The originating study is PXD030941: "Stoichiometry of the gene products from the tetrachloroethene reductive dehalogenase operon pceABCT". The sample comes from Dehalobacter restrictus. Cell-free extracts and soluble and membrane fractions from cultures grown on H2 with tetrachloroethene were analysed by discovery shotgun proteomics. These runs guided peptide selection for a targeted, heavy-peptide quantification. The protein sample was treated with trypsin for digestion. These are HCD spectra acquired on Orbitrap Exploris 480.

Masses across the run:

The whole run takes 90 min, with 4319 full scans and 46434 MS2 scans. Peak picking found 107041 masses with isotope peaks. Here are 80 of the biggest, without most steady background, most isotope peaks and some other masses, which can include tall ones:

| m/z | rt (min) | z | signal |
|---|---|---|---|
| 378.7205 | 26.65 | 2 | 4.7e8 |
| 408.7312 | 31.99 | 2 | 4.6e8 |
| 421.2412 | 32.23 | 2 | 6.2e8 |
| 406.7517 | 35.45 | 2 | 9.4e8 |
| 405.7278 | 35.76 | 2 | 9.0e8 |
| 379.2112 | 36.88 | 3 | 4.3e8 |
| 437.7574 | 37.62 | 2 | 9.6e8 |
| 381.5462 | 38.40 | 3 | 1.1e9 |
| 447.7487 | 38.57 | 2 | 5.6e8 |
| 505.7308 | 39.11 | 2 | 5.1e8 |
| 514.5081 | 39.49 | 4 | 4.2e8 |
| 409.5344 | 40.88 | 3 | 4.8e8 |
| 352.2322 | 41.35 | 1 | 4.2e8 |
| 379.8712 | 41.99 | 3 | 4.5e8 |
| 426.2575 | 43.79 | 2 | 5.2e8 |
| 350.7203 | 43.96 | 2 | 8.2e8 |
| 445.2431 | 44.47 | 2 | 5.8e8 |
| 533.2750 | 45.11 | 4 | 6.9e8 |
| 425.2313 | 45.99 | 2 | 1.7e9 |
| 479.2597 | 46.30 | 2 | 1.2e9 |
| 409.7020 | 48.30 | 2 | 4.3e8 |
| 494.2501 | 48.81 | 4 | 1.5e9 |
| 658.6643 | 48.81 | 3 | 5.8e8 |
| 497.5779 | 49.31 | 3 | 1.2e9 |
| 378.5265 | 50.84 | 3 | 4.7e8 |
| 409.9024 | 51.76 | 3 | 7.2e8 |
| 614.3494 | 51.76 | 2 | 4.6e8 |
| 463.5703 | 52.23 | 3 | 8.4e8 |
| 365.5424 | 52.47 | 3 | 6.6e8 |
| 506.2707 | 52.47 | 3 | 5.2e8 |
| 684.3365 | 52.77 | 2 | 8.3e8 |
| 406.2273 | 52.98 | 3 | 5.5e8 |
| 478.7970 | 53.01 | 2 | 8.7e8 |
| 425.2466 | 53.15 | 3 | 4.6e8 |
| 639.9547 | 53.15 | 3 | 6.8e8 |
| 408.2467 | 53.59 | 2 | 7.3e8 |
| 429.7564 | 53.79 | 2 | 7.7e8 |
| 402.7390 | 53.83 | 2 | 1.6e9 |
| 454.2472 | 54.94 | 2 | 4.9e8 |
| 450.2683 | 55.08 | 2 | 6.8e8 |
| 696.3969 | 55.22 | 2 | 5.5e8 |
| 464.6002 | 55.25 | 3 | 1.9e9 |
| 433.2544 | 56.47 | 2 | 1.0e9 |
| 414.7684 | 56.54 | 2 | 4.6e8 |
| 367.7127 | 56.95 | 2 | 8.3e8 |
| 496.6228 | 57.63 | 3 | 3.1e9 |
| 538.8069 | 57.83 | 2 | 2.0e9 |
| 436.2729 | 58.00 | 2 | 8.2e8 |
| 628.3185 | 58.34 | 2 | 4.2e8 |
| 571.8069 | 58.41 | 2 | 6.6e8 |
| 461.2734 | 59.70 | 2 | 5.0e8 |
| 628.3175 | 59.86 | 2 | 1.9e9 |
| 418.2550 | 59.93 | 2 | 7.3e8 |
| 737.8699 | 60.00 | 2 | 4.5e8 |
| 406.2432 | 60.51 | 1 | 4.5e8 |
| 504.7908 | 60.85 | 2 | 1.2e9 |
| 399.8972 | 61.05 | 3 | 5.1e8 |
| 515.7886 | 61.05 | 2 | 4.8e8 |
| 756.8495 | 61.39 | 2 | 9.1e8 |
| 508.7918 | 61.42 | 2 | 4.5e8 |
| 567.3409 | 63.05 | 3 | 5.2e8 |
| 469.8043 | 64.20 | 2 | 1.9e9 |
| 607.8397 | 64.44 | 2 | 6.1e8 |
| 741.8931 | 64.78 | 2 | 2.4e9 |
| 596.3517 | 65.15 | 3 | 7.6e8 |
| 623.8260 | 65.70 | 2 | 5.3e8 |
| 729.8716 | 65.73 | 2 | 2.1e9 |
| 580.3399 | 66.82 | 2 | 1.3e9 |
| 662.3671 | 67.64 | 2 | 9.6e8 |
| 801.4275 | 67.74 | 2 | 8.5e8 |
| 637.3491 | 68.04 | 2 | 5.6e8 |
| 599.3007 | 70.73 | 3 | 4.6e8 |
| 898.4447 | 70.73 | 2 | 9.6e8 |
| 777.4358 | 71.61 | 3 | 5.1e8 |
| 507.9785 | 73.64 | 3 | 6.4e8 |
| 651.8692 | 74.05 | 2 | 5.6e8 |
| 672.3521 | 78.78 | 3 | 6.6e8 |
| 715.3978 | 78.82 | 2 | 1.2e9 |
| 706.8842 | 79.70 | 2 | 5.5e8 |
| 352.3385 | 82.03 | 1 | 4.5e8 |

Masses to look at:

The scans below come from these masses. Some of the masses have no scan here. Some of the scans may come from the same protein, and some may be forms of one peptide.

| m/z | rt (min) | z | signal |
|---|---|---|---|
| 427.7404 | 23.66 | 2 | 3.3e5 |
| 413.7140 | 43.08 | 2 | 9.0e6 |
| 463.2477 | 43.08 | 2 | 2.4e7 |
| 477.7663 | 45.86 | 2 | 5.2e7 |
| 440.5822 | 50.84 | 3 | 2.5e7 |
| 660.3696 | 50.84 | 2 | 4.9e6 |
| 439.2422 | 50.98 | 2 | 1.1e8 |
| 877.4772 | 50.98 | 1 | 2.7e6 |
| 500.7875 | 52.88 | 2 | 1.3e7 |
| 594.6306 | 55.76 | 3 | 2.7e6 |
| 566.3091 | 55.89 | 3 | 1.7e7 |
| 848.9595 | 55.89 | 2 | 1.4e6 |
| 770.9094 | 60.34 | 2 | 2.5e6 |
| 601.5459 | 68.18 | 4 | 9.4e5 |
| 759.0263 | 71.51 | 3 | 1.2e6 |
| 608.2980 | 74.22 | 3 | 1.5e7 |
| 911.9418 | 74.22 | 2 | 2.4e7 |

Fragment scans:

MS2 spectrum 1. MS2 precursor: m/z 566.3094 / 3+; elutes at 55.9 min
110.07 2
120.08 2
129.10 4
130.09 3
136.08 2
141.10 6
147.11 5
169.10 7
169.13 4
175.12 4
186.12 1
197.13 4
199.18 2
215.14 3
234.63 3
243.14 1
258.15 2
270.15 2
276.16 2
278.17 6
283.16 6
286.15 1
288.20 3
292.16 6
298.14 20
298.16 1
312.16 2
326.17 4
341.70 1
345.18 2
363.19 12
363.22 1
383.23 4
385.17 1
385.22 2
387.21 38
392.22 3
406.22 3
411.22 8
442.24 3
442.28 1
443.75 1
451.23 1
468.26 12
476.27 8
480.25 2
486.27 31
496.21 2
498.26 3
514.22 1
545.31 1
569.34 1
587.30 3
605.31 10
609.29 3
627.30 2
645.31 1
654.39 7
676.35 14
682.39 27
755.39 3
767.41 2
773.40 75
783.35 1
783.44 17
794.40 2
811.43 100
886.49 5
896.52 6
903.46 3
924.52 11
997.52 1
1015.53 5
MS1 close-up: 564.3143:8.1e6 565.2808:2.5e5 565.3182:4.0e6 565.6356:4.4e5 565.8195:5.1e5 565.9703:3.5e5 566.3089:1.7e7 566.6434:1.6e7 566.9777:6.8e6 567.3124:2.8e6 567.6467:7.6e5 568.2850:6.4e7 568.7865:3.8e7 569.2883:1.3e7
Proposed sequence: REVTPVEIPAEISEK (99%)
Source protein: Polyribonucleotide nucleotidyltransferase (pnp, A0A857DHG3)
Interpreted peaks: y1 (147.11) | y2 (276.16) | y3 (363.19) | y4 (476.27) | y5 (605.31) | y6 (676.35) | y7 (773.40) | y7²⁺ (387.21) | y8 (886.49) | y8²⁺ (443.75) | y9 (1015.53) | b2 (286.15) | b3 (385.22) | b4 (486.27) | b5²⁺ (292.16) | b6 (682.39) | b6²⁺ (341.70) | b7 (811.43) | b7²⁺ (406.22) | b8 (924.52) | y1-H2O (129.10) | y1-NH3 (130.09) | y2-H2O (258.15) | y3-H2O (345.18) | y5-H2O (587.30) | y7-H2O (755.39) | y9-H2O (997.52) | b4-H2O (468.26) | b4-H2O²⁺ (234.63) | b5-H2O²⁺ (283.16) | b7-NH3 (794.40) | a6 (654.39) | a7 (783.44) | a8 (896.52) | internal-PA-CO (141.10) | internal-PA (169.10) | internal-PV-CO (169.13) | internal-PV (197.13) | internal-EI-CO (215.14) | internal-EI (243.14) | internal-PAE (298.14) | internal-PVE (326.17) | internal-EIPA (411.22) | internal-PAEIS (498.26) | internal-PAEISE (627.30)

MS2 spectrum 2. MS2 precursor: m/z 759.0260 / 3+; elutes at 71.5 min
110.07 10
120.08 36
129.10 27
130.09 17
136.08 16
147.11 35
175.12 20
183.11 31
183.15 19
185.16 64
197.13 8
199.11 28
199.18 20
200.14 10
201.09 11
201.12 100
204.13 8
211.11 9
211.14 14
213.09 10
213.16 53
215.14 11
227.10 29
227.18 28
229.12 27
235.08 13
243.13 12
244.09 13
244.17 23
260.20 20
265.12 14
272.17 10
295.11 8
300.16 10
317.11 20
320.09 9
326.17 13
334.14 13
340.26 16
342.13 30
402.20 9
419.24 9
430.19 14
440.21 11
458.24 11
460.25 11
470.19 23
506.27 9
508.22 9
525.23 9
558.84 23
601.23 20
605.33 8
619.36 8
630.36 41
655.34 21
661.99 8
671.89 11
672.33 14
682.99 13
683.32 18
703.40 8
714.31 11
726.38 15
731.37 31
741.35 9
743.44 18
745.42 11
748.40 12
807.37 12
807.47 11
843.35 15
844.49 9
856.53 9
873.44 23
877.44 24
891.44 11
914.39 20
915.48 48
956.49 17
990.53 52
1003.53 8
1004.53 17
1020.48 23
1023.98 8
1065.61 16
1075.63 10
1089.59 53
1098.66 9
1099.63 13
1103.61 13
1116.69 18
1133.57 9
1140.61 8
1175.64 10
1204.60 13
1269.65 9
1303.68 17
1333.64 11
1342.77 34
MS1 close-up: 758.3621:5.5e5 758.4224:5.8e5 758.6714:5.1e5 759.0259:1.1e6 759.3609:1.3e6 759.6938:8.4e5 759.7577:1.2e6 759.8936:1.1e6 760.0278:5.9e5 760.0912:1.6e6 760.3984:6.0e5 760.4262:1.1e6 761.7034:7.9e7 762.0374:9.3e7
Proposed sequence: EVPEDQMLEAIM(+15.99)FAHEEIK (99%)
Source protein: Polyribonucleotide nucleotidyltransferase (pnp, A0A857DHG3)
Interpreted peaks: y1 (147.11) | y2 (260.20) | y5 (655.34) | y6 (726.38) | y7 (873.44) | y8 (1020.48) | y9 (1133.57) | y10 (1204.60) | y11 (1333.64) | y17²⁺ (1023.98) | y17³⁺ (682.99) | b2 (229.12) | b3 (326.17) | y1-H2O (129.10) | y1-NH3 (130.09) | y8-CH4SO (956.49) | y10-CH4SO (1140.61) | y11-CH4SO (1269.65) | b2-H2O (211.11) | a2 (201.12) | internal-PED (342.13) | internal-PEDQ (470.19) | internal-PEDQM (601.23) | internal-PEDQML (714.31) | imm H (110.07) | imm F (120.08) | y17³⁺ M+1 (683.32)
Probably mixed in: M(+15.99)FNVLGEPIDNLPDVNTELK, charge 3, m/z 758.72; its peaks: b2 (295.11) | b4 (508.22) | y6 (703.40) | b7 (807.37) | y8 (915.48)

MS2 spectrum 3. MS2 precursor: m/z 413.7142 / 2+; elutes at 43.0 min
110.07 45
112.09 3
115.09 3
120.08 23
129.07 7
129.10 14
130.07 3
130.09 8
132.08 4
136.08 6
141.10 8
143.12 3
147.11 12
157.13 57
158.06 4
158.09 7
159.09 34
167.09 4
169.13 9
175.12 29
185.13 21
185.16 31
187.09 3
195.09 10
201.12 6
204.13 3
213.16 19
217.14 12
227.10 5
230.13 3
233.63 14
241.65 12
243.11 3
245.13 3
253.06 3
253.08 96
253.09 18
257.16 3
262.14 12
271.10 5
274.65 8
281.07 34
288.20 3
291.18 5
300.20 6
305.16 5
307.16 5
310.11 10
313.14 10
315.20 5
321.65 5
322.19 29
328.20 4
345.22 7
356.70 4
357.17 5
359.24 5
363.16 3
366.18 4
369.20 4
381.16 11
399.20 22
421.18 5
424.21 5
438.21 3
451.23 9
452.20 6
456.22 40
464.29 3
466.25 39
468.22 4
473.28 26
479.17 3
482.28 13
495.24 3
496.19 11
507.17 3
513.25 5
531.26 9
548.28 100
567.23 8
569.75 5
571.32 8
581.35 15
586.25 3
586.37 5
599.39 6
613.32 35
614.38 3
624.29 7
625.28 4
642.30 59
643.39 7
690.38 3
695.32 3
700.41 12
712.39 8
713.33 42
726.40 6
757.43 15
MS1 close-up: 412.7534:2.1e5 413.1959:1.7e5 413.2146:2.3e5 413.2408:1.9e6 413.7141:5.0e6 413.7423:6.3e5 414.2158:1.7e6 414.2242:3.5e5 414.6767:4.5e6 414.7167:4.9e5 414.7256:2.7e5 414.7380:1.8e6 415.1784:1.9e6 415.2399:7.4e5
Proposed sequence: LAWGHDK (99%)
Source protein: Polyribonucleotide nucleotidyltransferase (pnp, A0A857DHG3)
Interpreted peaks: y1 (147.11) | y2 (262.14) | y3 (399.20) | y4 (456.22) | y5 (642.30) | y5²⁺ (321.65) | y6 (713.33) | y6²⁺ (357.17) | b2 (185.13) | y1-H2O (129.10) | y1-NH3 (130.09) | y4-H2O (438.21) | y5-H2O (624.29) | y5-NH3²⁺ (313.14) | y6-H2O (695.32) | a2 (157.13) | internal-GHD (310.11) | internal-WGH (381.16) | internal-AWGH (452.20) | internal-WGHD (496.19) | imm H (110.07) | imm W (159.09)

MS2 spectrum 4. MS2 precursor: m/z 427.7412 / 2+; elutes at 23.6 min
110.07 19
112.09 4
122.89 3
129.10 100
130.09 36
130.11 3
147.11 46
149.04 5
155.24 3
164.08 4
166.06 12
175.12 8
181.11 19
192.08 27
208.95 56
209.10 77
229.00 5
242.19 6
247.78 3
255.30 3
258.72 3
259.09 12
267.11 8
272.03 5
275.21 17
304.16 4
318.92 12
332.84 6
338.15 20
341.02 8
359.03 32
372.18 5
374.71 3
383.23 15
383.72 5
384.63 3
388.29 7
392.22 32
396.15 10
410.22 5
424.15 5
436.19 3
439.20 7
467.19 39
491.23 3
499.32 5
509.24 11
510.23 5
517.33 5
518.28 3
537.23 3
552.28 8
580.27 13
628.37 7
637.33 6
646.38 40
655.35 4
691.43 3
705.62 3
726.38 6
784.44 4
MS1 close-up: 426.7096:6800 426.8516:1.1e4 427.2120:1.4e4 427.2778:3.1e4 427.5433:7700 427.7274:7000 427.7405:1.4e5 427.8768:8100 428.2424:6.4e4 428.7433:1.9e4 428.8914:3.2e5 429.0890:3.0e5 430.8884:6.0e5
Proposed sequence: AHEEIKK (99%)
Source protein: Polyribonucleotide nucleotidyltransferase (pnp, A0A857DHG3)
Interpreted peaks: y1 (147.11) | y2 (275.21) | y3 (388.29) | y4 (517.33) | y5 (646.38) | y6²⁺ (392.22) | b2 (209.10) | b3 (338.15) | b4 (467.19) | b5 (580.27) | y1-H2O (129.10) | y1-NH3 (130.09) | y4-H2O (499.32) | y5-H2O (628.37) | a2 (181.11) | a4 (439.20) | a5 (552.28) | internal-IK (242.19) | internal-EE (259.09) | internal-HE (267.11) | internal-EEI (372.18) | internal-HEE (396.15) | internal-HEEI (509.24) | imm H (110.07)

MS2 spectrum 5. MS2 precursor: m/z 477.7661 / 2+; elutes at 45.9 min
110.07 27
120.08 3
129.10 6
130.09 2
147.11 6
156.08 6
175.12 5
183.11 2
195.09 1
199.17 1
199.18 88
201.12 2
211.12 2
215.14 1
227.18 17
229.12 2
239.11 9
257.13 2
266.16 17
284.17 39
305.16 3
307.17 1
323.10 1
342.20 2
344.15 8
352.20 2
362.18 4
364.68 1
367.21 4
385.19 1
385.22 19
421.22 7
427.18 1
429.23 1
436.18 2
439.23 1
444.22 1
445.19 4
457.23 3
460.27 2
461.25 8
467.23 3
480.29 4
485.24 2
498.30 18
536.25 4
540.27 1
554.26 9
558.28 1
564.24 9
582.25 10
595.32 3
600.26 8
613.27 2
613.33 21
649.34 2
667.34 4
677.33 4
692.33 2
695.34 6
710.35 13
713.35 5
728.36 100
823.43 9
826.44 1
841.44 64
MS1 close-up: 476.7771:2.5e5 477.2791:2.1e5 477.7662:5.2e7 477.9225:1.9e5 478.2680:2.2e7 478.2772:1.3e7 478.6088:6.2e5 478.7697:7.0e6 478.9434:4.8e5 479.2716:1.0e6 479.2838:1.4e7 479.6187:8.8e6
Proposed sequence: ILDDLTHK (99%)
Source protein: Polyribonucleotide nucleotidyltransferase (pnp, A0A857DHG3)
Interpreted peaks: y1 (147.11) | y2 (284.17) | y3 (385.22) | y4 (498.30) | y5 (613.33) | y5²⁺ (307.17) | y6 (728.36) | y6²⁺ (364.68) | y7 (841.44) | y7²⁺ (421.22) | b2 (227.18) | b3 (342.20) | b4 (457.23) | y1-H2O (129.10) | y1-NH3 (130.09) | y2-H2O (266.16) | y3-H2O (367.21) | y4-H2O (480.29) | y5-H2O (595.32) | y6-H2O (710.35) | y7-H2O (823.43) | a2 (199.18) | a4 (429.23) | internal-LD-CO (201.12) | internal-TH-CO (211.12) | internal-LT (215.14) | internal-LD (229.12) | internal-TH (239.11) | internal-LDD (344.15) | internal-LTH (352.20) | internal-DDLT (445.19) | internal-DLTH (467.23) | imm H (110.07)

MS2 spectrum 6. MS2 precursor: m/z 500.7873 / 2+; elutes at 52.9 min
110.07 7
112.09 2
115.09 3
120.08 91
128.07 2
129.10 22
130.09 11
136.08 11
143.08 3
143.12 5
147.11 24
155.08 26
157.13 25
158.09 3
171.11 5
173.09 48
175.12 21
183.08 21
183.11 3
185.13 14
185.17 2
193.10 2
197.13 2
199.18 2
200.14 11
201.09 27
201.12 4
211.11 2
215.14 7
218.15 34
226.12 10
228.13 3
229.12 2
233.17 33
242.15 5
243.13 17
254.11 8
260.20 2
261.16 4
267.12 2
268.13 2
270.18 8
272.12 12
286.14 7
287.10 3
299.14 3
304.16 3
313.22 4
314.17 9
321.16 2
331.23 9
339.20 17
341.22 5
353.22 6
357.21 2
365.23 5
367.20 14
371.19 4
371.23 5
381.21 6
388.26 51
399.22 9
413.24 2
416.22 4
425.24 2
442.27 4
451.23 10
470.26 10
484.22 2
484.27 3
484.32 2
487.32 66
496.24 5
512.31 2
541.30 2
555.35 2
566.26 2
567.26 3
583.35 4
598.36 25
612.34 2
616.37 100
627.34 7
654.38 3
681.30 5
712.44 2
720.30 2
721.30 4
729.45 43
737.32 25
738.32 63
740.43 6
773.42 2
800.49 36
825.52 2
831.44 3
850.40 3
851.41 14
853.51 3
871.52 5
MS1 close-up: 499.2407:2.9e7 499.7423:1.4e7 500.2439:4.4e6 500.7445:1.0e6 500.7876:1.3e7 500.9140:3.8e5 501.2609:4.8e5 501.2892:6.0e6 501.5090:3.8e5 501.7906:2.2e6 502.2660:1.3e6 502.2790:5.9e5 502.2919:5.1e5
Proposed sequence: EAALEVGLAK (99%)
Source protein: Polyribonucleotide nucleotidyltransferase (pnp, A0A857DHG3)
Interpreted peaks: y1 (147.11) | y2 (218.15) | y3 (331.23) | y4 (388.26) | y5 (487.32) | y6 (616.37) | y7 (729.45) | y7²⁺ (365.23) | y8 (800.49) | y9 (871.52) | b2 (201.09) | b3 (272.12) | y1-H2O (129.10) | y1-NH3 (130.09) | y2-H2O (200.14) | y2-NH3 (201.12) | y3-H2O (313.22) | y4-NH3 (371.23) | y6-H2O (598.36) | y9-H2O (853.51) | b2-H2O (183.08) | b3-H2O (254.11) | b4-H2O (367.20) | b5-H2O (496.24) | a2 (173.09) | internal-AA-CO (115.09) | internal-AA (143.08) | internal-GL-CO (143.12) | internal-AL-CO (157.13) | internal-GL (171.11) | internal-AL (185.13) | internal-EV-H2O (211.11) | internal-LE-CO (215.14) | internal-EV (229.12) | internal-GLA (242.15) | internal-LE (243.13) | internal-EVG-H2O (268.13) | internal-VGL (270.18) | internal-EVG (286.14) | internal-ALE (314.17) | internal-VGLA (341.22) | internal-LEVG (399.22) | internal-ALEV (413.24)

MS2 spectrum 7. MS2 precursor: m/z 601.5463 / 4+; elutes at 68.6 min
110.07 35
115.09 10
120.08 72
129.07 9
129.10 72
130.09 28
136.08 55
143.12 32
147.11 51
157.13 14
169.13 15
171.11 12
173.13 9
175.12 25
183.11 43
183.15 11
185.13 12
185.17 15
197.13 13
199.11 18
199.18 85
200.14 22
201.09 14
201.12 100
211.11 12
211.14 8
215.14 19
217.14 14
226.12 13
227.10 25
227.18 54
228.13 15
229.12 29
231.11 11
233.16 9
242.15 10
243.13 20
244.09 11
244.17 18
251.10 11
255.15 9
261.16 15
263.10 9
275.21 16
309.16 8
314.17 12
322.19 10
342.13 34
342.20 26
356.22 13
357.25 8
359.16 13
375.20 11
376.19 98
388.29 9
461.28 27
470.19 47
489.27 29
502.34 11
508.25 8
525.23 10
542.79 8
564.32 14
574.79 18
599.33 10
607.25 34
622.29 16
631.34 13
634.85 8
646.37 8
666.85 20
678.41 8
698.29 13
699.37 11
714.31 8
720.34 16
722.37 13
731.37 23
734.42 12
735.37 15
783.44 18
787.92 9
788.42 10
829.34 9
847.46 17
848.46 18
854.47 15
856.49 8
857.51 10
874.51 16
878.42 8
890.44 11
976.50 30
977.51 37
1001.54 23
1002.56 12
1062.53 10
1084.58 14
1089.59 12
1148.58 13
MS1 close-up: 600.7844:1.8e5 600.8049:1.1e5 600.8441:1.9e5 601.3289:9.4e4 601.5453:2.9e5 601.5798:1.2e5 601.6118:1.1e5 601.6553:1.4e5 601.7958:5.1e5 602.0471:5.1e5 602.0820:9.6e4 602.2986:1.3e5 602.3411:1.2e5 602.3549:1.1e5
Compared with scan 2, this peptide measures about 128.10 Da heavier. Shared peaks include that scan's b2 and y1. Shifted by that mass: that scan's y2 to 388.29 (y3 here), y5 to 783.44 (y6 here), y6 to 854.47 (y7 here), y7 to 1001.54 (y8 here), y8 to 1148.58 (y9 here).
Proposed sequence: EVPEDQMLEAIM(+15.99)FAHEEIKK (99%)
Source protein: Polyribonucleotide nucleotidyltransferase (pnp, A0A857DHG3)
Interpreted peaks: y1 (147.11) | y2 (275.21) | y3 (388.29) | y5 (646.37) | y6 (783.44) | y7 (854.47) | y8 (1001.54) | y9 (1148.58) | y9²⁺ (574.79) | y10²⁺ (631.34) | y11²⁺ (666.85) | y12²⁺ (731.37) | y13²⁺ (787.92) | b2 (229.12) | b6 (698.29) | b7 (829.34) | y1-H2O (129.10) | y1-NH3 (130.09) | y9-CH4SO (1084.58) | y9-CH4SO²⁺ (542.79) | y10-CH4SO²⁺ (599.33) | y11-CH4SO²⁺ (634.85) | y12-CH4SO²⁺ (699.37) | y12-H2O²⁺ (722.37) | b2-H2O (211.11) | a2 (201.12) | internal-LEA (314.17) | internal-PED (342.13) | internal-PEDQ (470.19) | internal-PEDQML (714.31) | imm H (110.07) | imm F (120.08) | y13²⁺ M+1 (788.42)
Probably mixed in: LLELIANDFR, charge 2, m/z 602.34; its peaks: y1 (175.12) | b2 (227.18) | y2 (322.19) | b3 (356.22) | y5 (622.29) | y7 (848.46) | y8 (977.51)

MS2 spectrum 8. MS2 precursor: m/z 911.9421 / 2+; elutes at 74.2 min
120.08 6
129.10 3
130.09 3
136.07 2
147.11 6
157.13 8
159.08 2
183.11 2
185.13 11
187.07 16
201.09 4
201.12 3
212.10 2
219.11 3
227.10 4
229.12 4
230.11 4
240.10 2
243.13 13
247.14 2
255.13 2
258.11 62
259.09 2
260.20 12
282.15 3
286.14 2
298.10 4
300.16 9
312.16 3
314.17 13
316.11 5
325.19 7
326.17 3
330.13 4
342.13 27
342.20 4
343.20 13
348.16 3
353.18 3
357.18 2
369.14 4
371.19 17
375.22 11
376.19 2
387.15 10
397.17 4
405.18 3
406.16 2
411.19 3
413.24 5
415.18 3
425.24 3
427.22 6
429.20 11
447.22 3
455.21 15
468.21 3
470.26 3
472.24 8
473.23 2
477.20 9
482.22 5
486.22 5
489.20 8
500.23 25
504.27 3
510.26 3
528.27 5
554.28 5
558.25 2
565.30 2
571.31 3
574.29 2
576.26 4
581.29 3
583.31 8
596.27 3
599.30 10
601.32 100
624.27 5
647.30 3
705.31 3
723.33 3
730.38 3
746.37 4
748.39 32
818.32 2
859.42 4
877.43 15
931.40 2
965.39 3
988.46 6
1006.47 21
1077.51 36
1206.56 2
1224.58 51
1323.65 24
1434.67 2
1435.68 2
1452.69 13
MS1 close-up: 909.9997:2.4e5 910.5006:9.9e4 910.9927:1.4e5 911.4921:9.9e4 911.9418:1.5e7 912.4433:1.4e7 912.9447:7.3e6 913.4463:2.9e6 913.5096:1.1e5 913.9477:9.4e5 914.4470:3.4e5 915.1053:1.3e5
Proposed sequence: ADALEVFAEEFPEDLK (99%)
Source protein: Polyribonucleotide nucleotidyltransferase (pnp, A0A857DHG3)
Interpreted peaks: y1 (147.11) | y2 (260.20) | y3 (375.22) | y4 (504.27) | y5 (601.32) | y6 (748.39) | y7 (877.43) | y8 (1006.47) | y9 (1077.51) | y10 (1224.58) | y11 (1323.65) | y12 (1452.69) | b2 (187.07) | b3 (258.11) | b4 (371.19) | b5 (500.23) | b6 (599.30) | b7 (746.37) | y1-H2O (129.10) | y1-NH3 (130.09) | y5-H2O (583.31) | y6-H2O (730.38) | y7-H2O (859.42) | y8-H2O (988.46) | y10-H2O (1206.56) | y12-H2O (1434.67) | b3-H2O (240.10) | b4-H2O (353.18) | b5-H2O (482.22) | b6-H2O (581.29) | a2 (159.08) | a3 (230.11) | a4 (343.20) | a5 (472.24) | internal-AL-CO (157.13) | internal-AL (185.13) | internal-AE (201.09) | internal-EV-CO (201.12) | internal-FA (219.11) | internal-PE (227.10) | internal-EV (229.12) | internal-LE (243.13) | internal-VF (247.14) | internal-EE (259.09) | internal-DAL (300.16) | internal-ALE (314.17) | internal-AEE (330.13) | internal-PED (342.13) | internal-LEV (342.20) | internal-FAE (348.16) | internal-EVF (376.19) | internal-EEF (406.16) | internal-ALEV (413.24) | internal-DALE (429.20) | internal-EVFA (447.22) | internal-PEDL (455.21) | internal-FAEE (477.20) | internal-FPED (489.20) | imm F (120.08) | y12-H2O M+1 (1435.68)

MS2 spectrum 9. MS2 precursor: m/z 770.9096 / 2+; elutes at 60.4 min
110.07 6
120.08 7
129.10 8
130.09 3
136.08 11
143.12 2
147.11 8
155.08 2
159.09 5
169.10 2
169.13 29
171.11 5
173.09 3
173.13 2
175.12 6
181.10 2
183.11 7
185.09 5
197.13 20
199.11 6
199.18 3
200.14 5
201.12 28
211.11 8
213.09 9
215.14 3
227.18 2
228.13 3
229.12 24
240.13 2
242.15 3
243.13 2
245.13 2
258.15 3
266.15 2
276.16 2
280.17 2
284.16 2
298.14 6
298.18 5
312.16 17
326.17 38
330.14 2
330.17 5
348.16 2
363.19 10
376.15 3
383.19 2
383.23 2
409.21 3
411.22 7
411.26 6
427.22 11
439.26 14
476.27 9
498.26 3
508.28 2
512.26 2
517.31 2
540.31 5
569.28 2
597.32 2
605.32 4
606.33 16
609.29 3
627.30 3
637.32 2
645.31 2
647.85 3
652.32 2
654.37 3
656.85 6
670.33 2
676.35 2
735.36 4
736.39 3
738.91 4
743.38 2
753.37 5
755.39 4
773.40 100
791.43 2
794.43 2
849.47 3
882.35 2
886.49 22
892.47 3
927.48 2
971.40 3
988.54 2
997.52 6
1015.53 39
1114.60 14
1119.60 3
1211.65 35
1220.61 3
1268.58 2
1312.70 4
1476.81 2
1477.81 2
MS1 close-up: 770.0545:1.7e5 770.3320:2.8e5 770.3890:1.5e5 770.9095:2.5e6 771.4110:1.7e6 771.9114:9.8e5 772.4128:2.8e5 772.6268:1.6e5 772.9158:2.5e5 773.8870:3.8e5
Against scan 1, this peptide measures about 156.10 Da lighter. Shared peaks include that scan's y2, y3, y4, y5, y6, y7, y8 and y9. Moved by the same mass: that scan's b3 to 229.12 (b2 here), b4 to 330.17 (b3 here).
Proposed sequence: EVTPVEIPAEISEK (99%)
Source protein: Polyribonucleotide nucleotidyltransferase (pnp, A0A857DHG3)
Interpreted peaks: y1 (147.11) | y2 (276.16) | y3 (363.19) | y4 (476.27) | y5 (605.32) | y6 (676.35) | y7 (773.40) | y8 (886.49) | y9 (1015.53) | y10 (1114.60) | y11 (1211.65) | y11²⁺ (606.33) | y12 (1312.70) | y12²⁺ (656.85) | b2 (229.12) | b3 (330.17) | b4 (427.22) | y1-H2O (129.10) | y1-NH3 (130.09) | y2-H2O (258.15) | y7-H2O (755.39) | y9-H2O (997.52) | y11-H2O²⁺ (597.32) | y12-H2O²⁺ (647.85) | b2-H2O (211.11) | b3-H2O (312.16) | b4-H2O (409.21) | b6-H2O (637.32) | a2 (201.12) | internal-PA (169.10) | internal-PV-CO (169.13) | internal-TP-CO (171.11) | internal-TP-H2O (181.10) | internal-PV (197.13) | internal-TP (199.11) | internal-EI-CO (215.14) | internal-EI (243.13) | internal-VTP-H2O (280.17) | internal-PAE (298.14) | internal-VTP (298.18) | internal-PVE (326.17) | internal-EIPA (411.22) | internal-PVEI (439.26) | internal-PAEIS (498.26) | internal-PAEISE (627.30)

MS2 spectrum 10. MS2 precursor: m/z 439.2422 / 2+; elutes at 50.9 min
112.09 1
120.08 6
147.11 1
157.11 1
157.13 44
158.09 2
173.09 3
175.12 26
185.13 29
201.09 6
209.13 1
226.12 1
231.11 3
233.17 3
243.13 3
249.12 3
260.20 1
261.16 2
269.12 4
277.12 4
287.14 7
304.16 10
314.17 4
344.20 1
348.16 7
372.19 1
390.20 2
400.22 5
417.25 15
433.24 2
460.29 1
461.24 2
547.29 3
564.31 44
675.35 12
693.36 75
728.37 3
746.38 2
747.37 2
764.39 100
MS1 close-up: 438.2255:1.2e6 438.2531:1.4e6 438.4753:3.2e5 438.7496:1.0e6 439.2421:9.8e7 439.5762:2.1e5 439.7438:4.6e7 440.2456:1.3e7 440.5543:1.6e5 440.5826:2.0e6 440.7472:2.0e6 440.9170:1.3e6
Proposed sequence: IAEFIER (99%)
Source protein: Polyribonucleotide nucleotidyltransferase (pnp, A0A857DHG3)
Interpreted peaks: y1 (175.12) | y2 (304.16) | y3 (417.25) | y4 (564.31) | y5 (693.36) | y6 (764.39) | b2 (185.13) | b3 (314.17) | b4 (461.24) | y1-H2O (157.11) | y1-NH3 (158.09) | y2-NH3 (287.14) | y3-NH3 (400.22) | y4-NH3 (547.29) | y5-H2O (675.35) | y6-H2O (746.38) | y6-NH3 (747.37) | a2 (157.13) | a4 (433.24) | internal-AE-CO (173.09) | internal-AE (201.09) | internal-FI-CO (233.17) | internal-IE (243.13) | internal-EF-CO (249.12) | internal-FI (261.16) | internal-EF (277.12) | internal-AEF (348.16) | internal-EFI-H2O (372.19) | internal-EFI (390.20) | imm R-NH3 (112.09) | imm F (120.08)

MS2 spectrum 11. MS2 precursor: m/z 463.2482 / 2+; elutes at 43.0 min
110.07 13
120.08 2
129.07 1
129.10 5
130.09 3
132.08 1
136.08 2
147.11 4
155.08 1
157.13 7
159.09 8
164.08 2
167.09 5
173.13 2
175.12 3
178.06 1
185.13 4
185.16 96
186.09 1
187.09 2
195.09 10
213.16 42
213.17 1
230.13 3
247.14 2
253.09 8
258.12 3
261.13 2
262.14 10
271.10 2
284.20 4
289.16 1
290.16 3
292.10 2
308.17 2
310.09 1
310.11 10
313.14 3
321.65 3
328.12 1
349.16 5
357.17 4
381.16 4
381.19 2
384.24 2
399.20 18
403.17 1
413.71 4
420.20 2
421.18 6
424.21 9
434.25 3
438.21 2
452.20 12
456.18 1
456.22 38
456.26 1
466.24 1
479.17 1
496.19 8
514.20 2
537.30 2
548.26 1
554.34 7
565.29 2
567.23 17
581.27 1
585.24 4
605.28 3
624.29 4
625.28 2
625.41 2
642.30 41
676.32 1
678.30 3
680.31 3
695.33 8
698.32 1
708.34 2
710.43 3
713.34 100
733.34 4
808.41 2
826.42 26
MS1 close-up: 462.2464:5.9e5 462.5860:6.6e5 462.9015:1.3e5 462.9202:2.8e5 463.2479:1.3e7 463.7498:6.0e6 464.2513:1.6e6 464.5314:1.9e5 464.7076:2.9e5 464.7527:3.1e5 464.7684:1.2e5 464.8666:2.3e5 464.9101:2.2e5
Relative to scan 3, this peptide measures about 99.07 Da heavier. The two peak together, so the shorter may have broken off the longer in the ion source. Recurring here: that scan's y1, y2, y3, y4, y5, y5²⁺, y6 and y6²⁺. Moved by the same mass: scan 3's b2 to 284.20 (b3 here).
Proposed sequence: VLAWGHDK (99%)
Source protein: Polyribonucleotide nucleotidyltransferase (pnp, A0A857DHG3)
Interpreted peaks: y1 (147.11) | y2 (262.14) | y3 (399.20) | y4 (456.22) | y5 (642.30) | y5²⁺ (321.65) | y6 (713.34) | y6²⁺ (357.17) | y7 (826.42) | y7²⁺ (413.71) | b2 (213.16) | b3 (284.20) | y1-H2O (129.10) | y1-NH3 (130.09) | y3-H2O (381.19) | y4-H2O (438.21) | y5-H2O (624.29) | y5-NH3²⁺ (313.14) | y6-H2O (695.33) | y7-H2O (808.41) | a2 (185.16) | internal-LA-CO (157.13) | internal-GH-CO (167.09) | internal-LA (185.13) | internal-GH (195.09) | internal-AW-CO (230.13) | internal-HD (253.09) | internal-AW (258.12) | internal-GHD (310.11) | internal-AWGH (452.20) | internal-WGHD (496.19) | imm H (110.07) | imm W (159.09)

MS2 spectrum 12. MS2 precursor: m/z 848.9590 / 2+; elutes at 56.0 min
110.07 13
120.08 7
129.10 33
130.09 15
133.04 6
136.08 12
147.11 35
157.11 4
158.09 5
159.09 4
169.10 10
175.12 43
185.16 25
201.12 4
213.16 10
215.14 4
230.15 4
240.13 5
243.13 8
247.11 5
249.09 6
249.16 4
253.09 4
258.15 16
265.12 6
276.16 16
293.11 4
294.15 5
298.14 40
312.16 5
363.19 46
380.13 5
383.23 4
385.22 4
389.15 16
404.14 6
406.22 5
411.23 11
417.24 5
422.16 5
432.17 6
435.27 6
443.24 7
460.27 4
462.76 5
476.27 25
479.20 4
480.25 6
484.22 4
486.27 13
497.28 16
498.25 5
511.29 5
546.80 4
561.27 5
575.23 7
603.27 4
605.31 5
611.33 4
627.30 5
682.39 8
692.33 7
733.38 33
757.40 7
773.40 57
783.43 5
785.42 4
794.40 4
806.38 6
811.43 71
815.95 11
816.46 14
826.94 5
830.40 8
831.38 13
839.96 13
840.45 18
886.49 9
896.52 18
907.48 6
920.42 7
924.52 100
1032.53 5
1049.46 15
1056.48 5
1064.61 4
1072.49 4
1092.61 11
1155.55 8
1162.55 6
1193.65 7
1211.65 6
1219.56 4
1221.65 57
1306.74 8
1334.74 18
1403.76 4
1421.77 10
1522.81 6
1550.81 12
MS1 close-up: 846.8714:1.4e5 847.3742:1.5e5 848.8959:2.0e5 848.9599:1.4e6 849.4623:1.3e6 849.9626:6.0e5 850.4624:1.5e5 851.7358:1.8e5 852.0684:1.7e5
The same neutral mass as scan 1, in a different charge state and at about the same time. Shared peaks include scan 1's b8, y1, y2, y3, y4, y5, y7 and y8.
Proposed sequence: REVTPVEIPAEISEK (99%)
Source protein: Polyribonucleotide nucleotidyltransferase (pnp, A0A857DHG3)
Interpreted peaks: y1 (147.11) | y2 (276.16) | y3 (363.19) | y4 (476.27) | y5 (605.31) | y7 (773.40) | y8 (886.49) | y11 (1211.65) | b3 (385.22) | b4 (486.27) | b6 (682.39) | b7 (811.43) | b7²⁺ (406.22) | b8 (924.52) | b8²⁺ (462.76) | b9²⁺ (511.29) | b10 (1092.61) | b10²⁺ (546.80) | b11 (1221.65) | b11²⁺ (611.33) | b12 (1334.74) | b13 (1421.77) | b14 (1550.81) | y1-H2O (129.10) | y1-NH3 (130.09) | y2-H2O (258.15) | y11-H2O (1193.65) | y14-H2O (1522.81) | b7-NH3 (794.40) | b8-NH3 (907.48) | b13-H2O (1403.76) | a7 (783.43) | a8 (896.52) | a10 (1064.61) | a12 (1306.74) | parent-H2O²⁺ (839.96) | parent-NH3²⁺ (840.45) | internal-PA (169.10) | internal-VT (201.12) | internal-EI-CO (215.14) | internal-EI (243.13) | internal-PAE (298.14) | internal-EIPA (411.23) | internal-PAEIS (498.25) | internal-PAEISE (627.30)

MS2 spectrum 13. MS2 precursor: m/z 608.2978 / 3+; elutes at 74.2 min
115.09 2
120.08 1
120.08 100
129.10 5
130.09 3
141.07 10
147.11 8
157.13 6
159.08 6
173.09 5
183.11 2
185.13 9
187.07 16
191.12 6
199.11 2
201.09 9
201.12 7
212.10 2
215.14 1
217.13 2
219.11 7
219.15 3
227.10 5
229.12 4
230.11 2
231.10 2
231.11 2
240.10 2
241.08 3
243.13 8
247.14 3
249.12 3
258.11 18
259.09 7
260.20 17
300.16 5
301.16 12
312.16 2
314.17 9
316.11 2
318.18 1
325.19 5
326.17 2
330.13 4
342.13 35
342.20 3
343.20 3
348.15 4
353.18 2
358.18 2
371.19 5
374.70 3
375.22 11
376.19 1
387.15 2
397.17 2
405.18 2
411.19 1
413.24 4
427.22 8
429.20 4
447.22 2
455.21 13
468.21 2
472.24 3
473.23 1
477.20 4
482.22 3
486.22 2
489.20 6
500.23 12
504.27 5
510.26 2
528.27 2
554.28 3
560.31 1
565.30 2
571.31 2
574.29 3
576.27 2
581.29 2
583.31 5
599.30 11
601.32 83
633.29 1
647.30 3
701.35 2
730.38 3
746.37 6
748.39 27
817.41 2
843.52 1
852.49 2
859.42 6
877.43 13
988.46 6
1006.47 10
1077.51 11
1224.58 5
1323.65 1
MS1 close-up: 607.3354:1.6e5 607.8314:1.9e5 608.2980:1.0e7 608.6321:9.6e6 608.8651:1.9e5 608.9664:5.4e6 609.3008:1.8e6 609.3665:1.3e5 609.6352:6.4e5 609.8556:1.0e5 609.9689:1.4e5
The same neutral mass as scan 8, at another charge and at about the same time. The peaks in common include scan 8's y4, y5, y6, y7, y8, y9, y10 and y11.
Proposed sequence: ADALEVFAEEFPEDLK (99%)
Source protein: Polyribonucleotide nucleotidyltransferase (pnp, A0A857DHG3)
Interpreted peaks: y1 (147.11) | y2 (260.20) | y3 (375.22) | y4 (504.27) | y5 (601.32) | y5²⁺ (301.16) | y6 (748.39) | y6²⁺ (374.70) | y7 (877.43) | y8 (1006.47) | y9 (1077.51) | y10 (1224.58) | y11 (1323.65) | b2 (187.07) | b3 (258.11) | b4 (371.19) | b5 (500.23) | b6 (599.30) | b7 (746.37) | b8 (817.41) | y1-H2O (129.10) | y1-NH3 (130.09) | y5-H2O (583.31) | y6-H2O (730.38) | y7-H2O (859.42) | y8-H2O (988.46) | b3-H2O (240.10) | b4-H2O (353.18) | b5-H2O (482.22) | b6-H2O (581.29) | a2 (159.08) | a3 (230.11) | a4 (343.20) | a5 (472.24) | a6 (571.31) | internal-AL-CO (157.13) | internal-AE-CO (173.09) | internal-AL (185.13) | internal-FA-CO (191.12) | internal-PE-CO (199.11) | internal-AE (201.09) | internal-EV-CO (201.12) | internal-LE-CO (215.14) | internal-FA (219.11) | internal-VF-CO (219.15) | internal-PE (227.10) | internal-EV (229.12) | internal-EE-CO (231.10) | internal-EE-H2O (241.08) | internal-LE (243.13) | internal-VF (247.14) | internal-EE (259.09) | internal-DAL (300.16) | internal-ALE (314.17) | internal-VFA (318.18) | internal-AEE (330.13) | internal-PED (342.13) | internal-LEV (342.20) | internal-FAE (348.15) | internal-EVF-H2O (358.18) | internal-EVF (376.19) | internal-ALEV (413.24) | internal-DALE (429.20) | internal-EVFA (447.22) | internal-PEDL (455.21) | internal-FAEE (477.20) | internal-FPED (489.20) | imm F (120.08)

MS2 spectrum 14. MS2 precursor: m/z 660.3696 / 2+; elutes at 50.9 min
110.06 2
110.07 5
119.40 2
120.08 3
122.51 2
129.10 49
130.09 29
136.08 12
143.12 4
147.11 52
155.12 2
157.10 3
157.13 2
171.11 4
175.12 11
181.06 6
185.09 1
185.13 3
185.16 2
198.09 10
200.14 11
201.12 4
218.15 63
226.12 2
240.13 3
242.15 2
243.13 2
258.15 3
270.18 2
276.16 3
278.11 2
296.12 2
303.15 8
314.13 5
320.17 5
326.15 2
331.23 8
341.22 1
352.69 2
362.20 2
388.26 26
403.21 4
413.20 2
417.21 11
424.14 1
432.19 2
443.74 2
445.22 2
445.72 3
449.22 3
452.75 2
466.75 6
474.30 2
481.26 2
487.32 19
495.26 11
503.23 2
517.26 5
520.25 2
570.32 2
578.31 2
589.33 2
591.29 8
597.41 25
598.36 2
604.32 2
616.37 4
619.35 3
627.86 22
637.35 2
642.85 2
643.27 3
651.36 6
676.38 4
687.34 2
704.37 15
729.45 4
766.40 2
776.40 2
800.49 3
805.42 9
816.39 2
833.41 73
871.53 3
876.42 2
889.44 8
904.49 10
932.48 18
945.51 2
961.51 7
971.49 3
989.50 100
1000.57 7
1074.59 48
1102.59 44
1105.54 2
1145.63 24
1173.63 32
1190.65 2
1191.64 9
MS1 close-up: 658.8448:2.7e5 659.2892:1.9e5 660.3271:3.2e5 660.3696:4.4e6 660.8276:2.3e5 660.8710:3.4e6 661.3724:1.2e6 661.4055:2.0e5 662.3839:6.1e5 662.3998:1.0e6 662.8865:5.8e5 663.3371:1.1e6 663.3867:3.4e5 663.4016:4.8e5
Against scan 6, this peptide measures about 319.16 Da heavier. The peaks in common include that scan's y2, y3, y4, y5, y6, y7, y8 and y9. Moved by the same mass: scan 6's b2 to 520.25 (b4 here), b3 to 591.29 (b5 here).
Proposed sequence: YREAALEVGLAK (99%)
Source protein: Polyribonucleotide nucleotidyltransferase (pnp, A0A857DHG3)
Interpreted peaks: y1 (147.11) | y2 (218.15) | y3 (331.23) | y4 (388.26) | y5 (487.32) | y6 (616.37) | y7 (729.45) | y8 (800.49) | y9 (871.53) | y10 (1000.57) | b2 (320.17) | b3 (449.22) | b4 (520.25) | b5 (591.29) | b6 (704.37) | b6²⁺ (352.69) | b7 (833.41) | b7²⁺ (417.21) | b8 (932.48) | b8²⁺ (466.75) | b9 (989.50) | b9²⁺ (495.26) | b10 (1102.59) | b11 (1173.63) | y1-H2O (129.10) | y1-NH3 (130.09) | y2-H2O (200.14) | y2-NH3 (201.12) | y6-H2O (598.36) | y11-NH3²⁺ (570.32) | b2-NH3 (303.15) | b3-NH3 (432.19) | b4-NH3 (503.23) | b6-NH3 (687.34) | b7-NH3 (816.39) | b9-H2O (971.49) | b11-H2O²⁺ (578.31) | a6 (676.38) | a7 (805.42) | a8 (904.49) | a9 (961.51) | a10 (1074.59) | a11 (1145.63) | parent-H2O²⁺ (651.36) | internal-GL-CO (143.12) | internal-VG (157.10) | internal-AL-CO (157.13) | internal-GL (171.11) | internal-AL (185.13) | internal-GLA (242.15) | internal-LE (243.13) | internal-VGL (270.18) | internal-VGLA (341.22) | imm Y (136.08)

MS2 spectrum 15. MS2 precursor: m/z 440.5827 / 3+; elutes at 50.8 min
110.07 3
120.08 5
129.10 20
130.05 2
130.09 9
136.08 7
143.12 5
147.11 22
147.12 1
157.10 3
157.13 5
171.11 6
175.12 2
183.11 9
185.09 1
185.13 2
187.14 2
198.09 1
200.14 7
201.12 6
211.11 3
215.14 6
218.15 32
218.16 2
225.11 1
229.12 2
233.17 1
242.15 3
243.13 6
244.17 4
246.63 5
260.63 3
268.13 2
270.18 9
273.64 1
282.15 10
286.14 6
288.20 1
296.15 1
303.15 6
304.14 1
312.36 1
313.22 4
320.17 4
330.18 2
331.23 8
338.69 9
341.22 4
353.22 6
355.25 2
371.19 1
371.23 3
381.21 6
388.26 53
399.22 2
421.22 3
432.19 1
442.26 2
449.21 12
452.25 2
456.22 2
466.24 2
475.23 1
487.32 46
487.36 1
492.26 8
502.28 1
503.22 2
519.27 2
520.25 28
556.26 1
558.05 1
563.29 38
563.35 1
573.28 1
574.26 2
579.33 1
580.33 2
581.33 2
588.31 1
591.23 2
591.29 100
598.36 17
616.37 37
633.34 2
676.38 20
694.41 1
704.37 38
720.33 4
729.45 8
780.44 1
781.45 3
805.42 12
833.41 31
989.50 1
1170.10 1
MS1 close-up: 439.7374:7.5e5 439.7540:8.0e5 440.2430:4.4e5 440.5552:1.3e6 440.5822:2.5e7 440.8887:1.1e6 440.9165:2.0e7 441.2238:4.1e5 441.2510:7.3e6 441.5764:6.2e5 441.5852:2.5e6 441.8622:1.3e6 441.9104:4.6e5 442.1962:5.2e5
The same neutral mass as scan 14, in a different charge state and at about the same time. Recurring here: scan 14's b9, y1, y2, y3, y4, y5, y6 and y7.
Proposed sequence: YREAALEVGLAK (99%)
Source protein: Polyribonucleotide nucleotidyltransferase (pnp, A0A857DHG3)
Interpreted peaks: y1 (147.11) | y2 (218.15) | y3 (331.23) | y4 (388.26) | y5 (487.32) | y5²⁺ (244.17) | y6 (616.37) | y7 (729.45) | b2 (320.17) | b3 (449.21) | b3²⁺ (225.11) | b4 (520.25) | b4²⁺ (260.63) | b5 (591.29) | b5²⁺ (296.15) | b6 (704.37) | b7 (833.41) | b9 (989.50) | y1-H2O (129.10) | y1-NH3 (130.09) | y2-H2O (200.14) | y2-NH3 (201.12) | y3-H2O (313.22) | y4-NH3 (371.23) | y6-H2O (598.36) | b2-NH3 (303.15) | b3-NH3 (432.19) | b4-NH3 (503.22) | b5-H2O (573.28) | b5-NH3 (574.26) | a3 (421.22) | a4 (492.26) | a5 (563.29) | a6 (676.38) | a7 (805.42) | internal-GL-CO (143.12) | internal-VG (157.10) | internal-AL-CO (157.13) | internal-GL (171.11) | internal-AL (185.13) | internal-EV-H2O (211.11) | internal-LE-CO (215.14) | internal-EV (229.12) | internal-GLA (242.15) | internal-LE (243.13) | internal-EVG-H2O (268.13) | internal-VGL (270.18) | internal-EVG (286.14) | internal-VGLA (341.22) | internal-LEVG (399.22) | imm Y (136.08)

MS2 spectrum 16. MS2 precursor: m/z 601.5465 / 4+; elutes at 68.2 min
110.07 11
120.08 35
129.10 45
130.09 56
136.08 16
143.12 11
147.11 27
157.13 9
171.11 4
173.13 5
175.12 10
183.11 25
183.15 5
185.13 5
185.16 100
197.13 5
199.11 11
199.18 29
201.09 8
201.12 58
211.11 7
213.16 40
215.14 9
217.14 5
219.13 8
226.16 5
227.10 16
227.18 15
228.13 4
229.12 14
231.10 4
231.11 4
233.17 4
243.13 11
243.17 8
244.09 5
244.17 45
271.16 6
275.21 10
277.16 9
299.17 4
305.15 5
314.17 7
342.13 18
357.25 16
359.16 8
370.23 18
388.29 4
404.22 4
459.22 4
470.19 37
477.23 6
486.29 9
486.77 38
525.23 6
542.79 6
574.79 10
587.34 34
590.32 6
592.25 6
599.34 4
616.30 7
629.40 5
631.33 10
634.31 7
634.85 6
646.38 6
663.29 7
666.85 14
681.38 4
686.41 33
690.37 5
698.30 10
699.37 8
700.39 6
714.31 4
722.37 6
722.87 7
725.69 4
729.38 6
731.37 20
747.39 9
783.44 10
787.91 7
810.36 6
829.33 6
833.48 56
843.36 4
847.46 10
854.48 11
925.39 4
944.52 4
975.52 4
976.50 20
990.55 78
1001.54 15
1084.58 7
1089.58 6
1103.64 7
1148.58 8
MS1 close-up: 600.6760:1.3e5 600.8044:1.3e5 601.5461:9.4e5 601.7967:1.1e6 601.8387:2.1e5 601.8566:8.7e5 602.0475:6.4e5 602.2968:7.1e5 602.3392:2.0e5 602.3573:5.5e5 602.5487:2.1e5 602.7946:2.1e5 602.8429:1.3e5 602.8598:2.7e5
The same precursor as scan 7 and at about the same time. The peaks in common include scan 7's y7, y8, y9, y9²⁺, y10²⁺, y11²⁺, y12²⁺ and y13²⁺.
Proposed sequence: EVPEDQMLEAIM(+15.99)FAHEEIKK (99%)
Source protein: Polyribonucleotide nucleotidyltransferase (pnp, A0A857DHG3)
Interpreted peaks: y1 (147.11) | y2 (275.21) | y3 (388.29) | y5 (646.38) | y6 (783.44) | y7 (854.48) | y8 (1001.54) | y9 (1148.58) | y9²⁺ (574.79) | y10²⁺ (631.33) | y11²⁺ (666.85) | y12²⁺ (731.37) | y13²⁺ (787.91) | y18³⁺ (725.69) | b2 (229.12) | b6 (698.30) | b7 (829.33) | y1-H2O (129.10) | y1-NH3 (130.09) | y9-CH4SO (1084.58) | y9-CH4SO²⁺ (542.79) | y10-CH4SO²⁺ (599.34) | y11-CH4SO²⁺ (634.85) | y12-CH4SO²⁺ (699.37) | y12-H2O²⁺ (722.37) | b2-H2O (211.11) | b8-NH3 (925.39) | a2 (201.12) | internal-LEA (314.17) | internal-PED (342.13) | internal-PEDQ (470.19) | internal-PEDQML (714.31) | imm H (110.07) | imm F (120.08) | y12-H2O²⁺ M+1 (722.87)

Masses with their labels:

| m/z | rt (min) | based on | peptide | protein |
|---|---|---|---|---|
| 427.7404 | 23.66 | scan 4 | AHEEIKK | pnp |
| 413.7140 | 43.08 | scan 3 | LAWGHDK | pnp |
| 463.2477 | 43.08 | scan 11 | VLAWGHDK | pnp |
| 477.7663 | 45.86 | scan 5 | ILDDLTHK | pnp |
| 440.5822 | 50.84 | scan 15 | YREAALEVGLAK | pnp |
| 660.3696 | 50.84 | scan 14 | YREAALEVGLAK | pnp |
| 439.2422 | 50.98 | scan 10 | IAEFIER | pnp |
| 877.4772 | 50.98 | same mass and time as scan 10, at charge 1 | IAEFIER | pnp |
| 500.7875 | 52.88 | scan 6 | EAALEVGLAK | pnp |
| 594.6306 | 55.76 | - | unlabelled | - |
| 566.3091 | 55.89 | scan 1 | REVTPVEIPAEISEK | pnp |
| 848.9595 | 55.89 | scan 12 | REVTPVEIPAEISEK | pnp |
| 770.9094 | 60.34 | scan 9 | EVTPVEIPAEISEK | pnp |
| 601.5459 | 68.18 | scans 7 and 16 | EVPEDQMLEAIM(+15.99)FAHEEIKK | pnp |
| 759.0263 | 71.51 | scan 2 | EVPEDQMLEAIM(+15.99)FAHEEIK | pnp |
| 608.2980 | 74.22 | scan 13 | ADALEVFAEEFPEDLK | pnp |
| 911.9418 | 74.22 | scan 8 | ADALEVFAEEFPEDLK | pnp |

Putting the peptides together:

- Scans 1, 2, 3, 4, 5, 6, 7, 8, 9, 10, 11, 12, 13, 14, 15 and 16: 12 peptides of Polyribonucleotide nucleotidyltransferase (pnp, A0A857DHG3). These scans cover residues 196-234, 237-259, 281-296 and 301-308 of its 712 residues.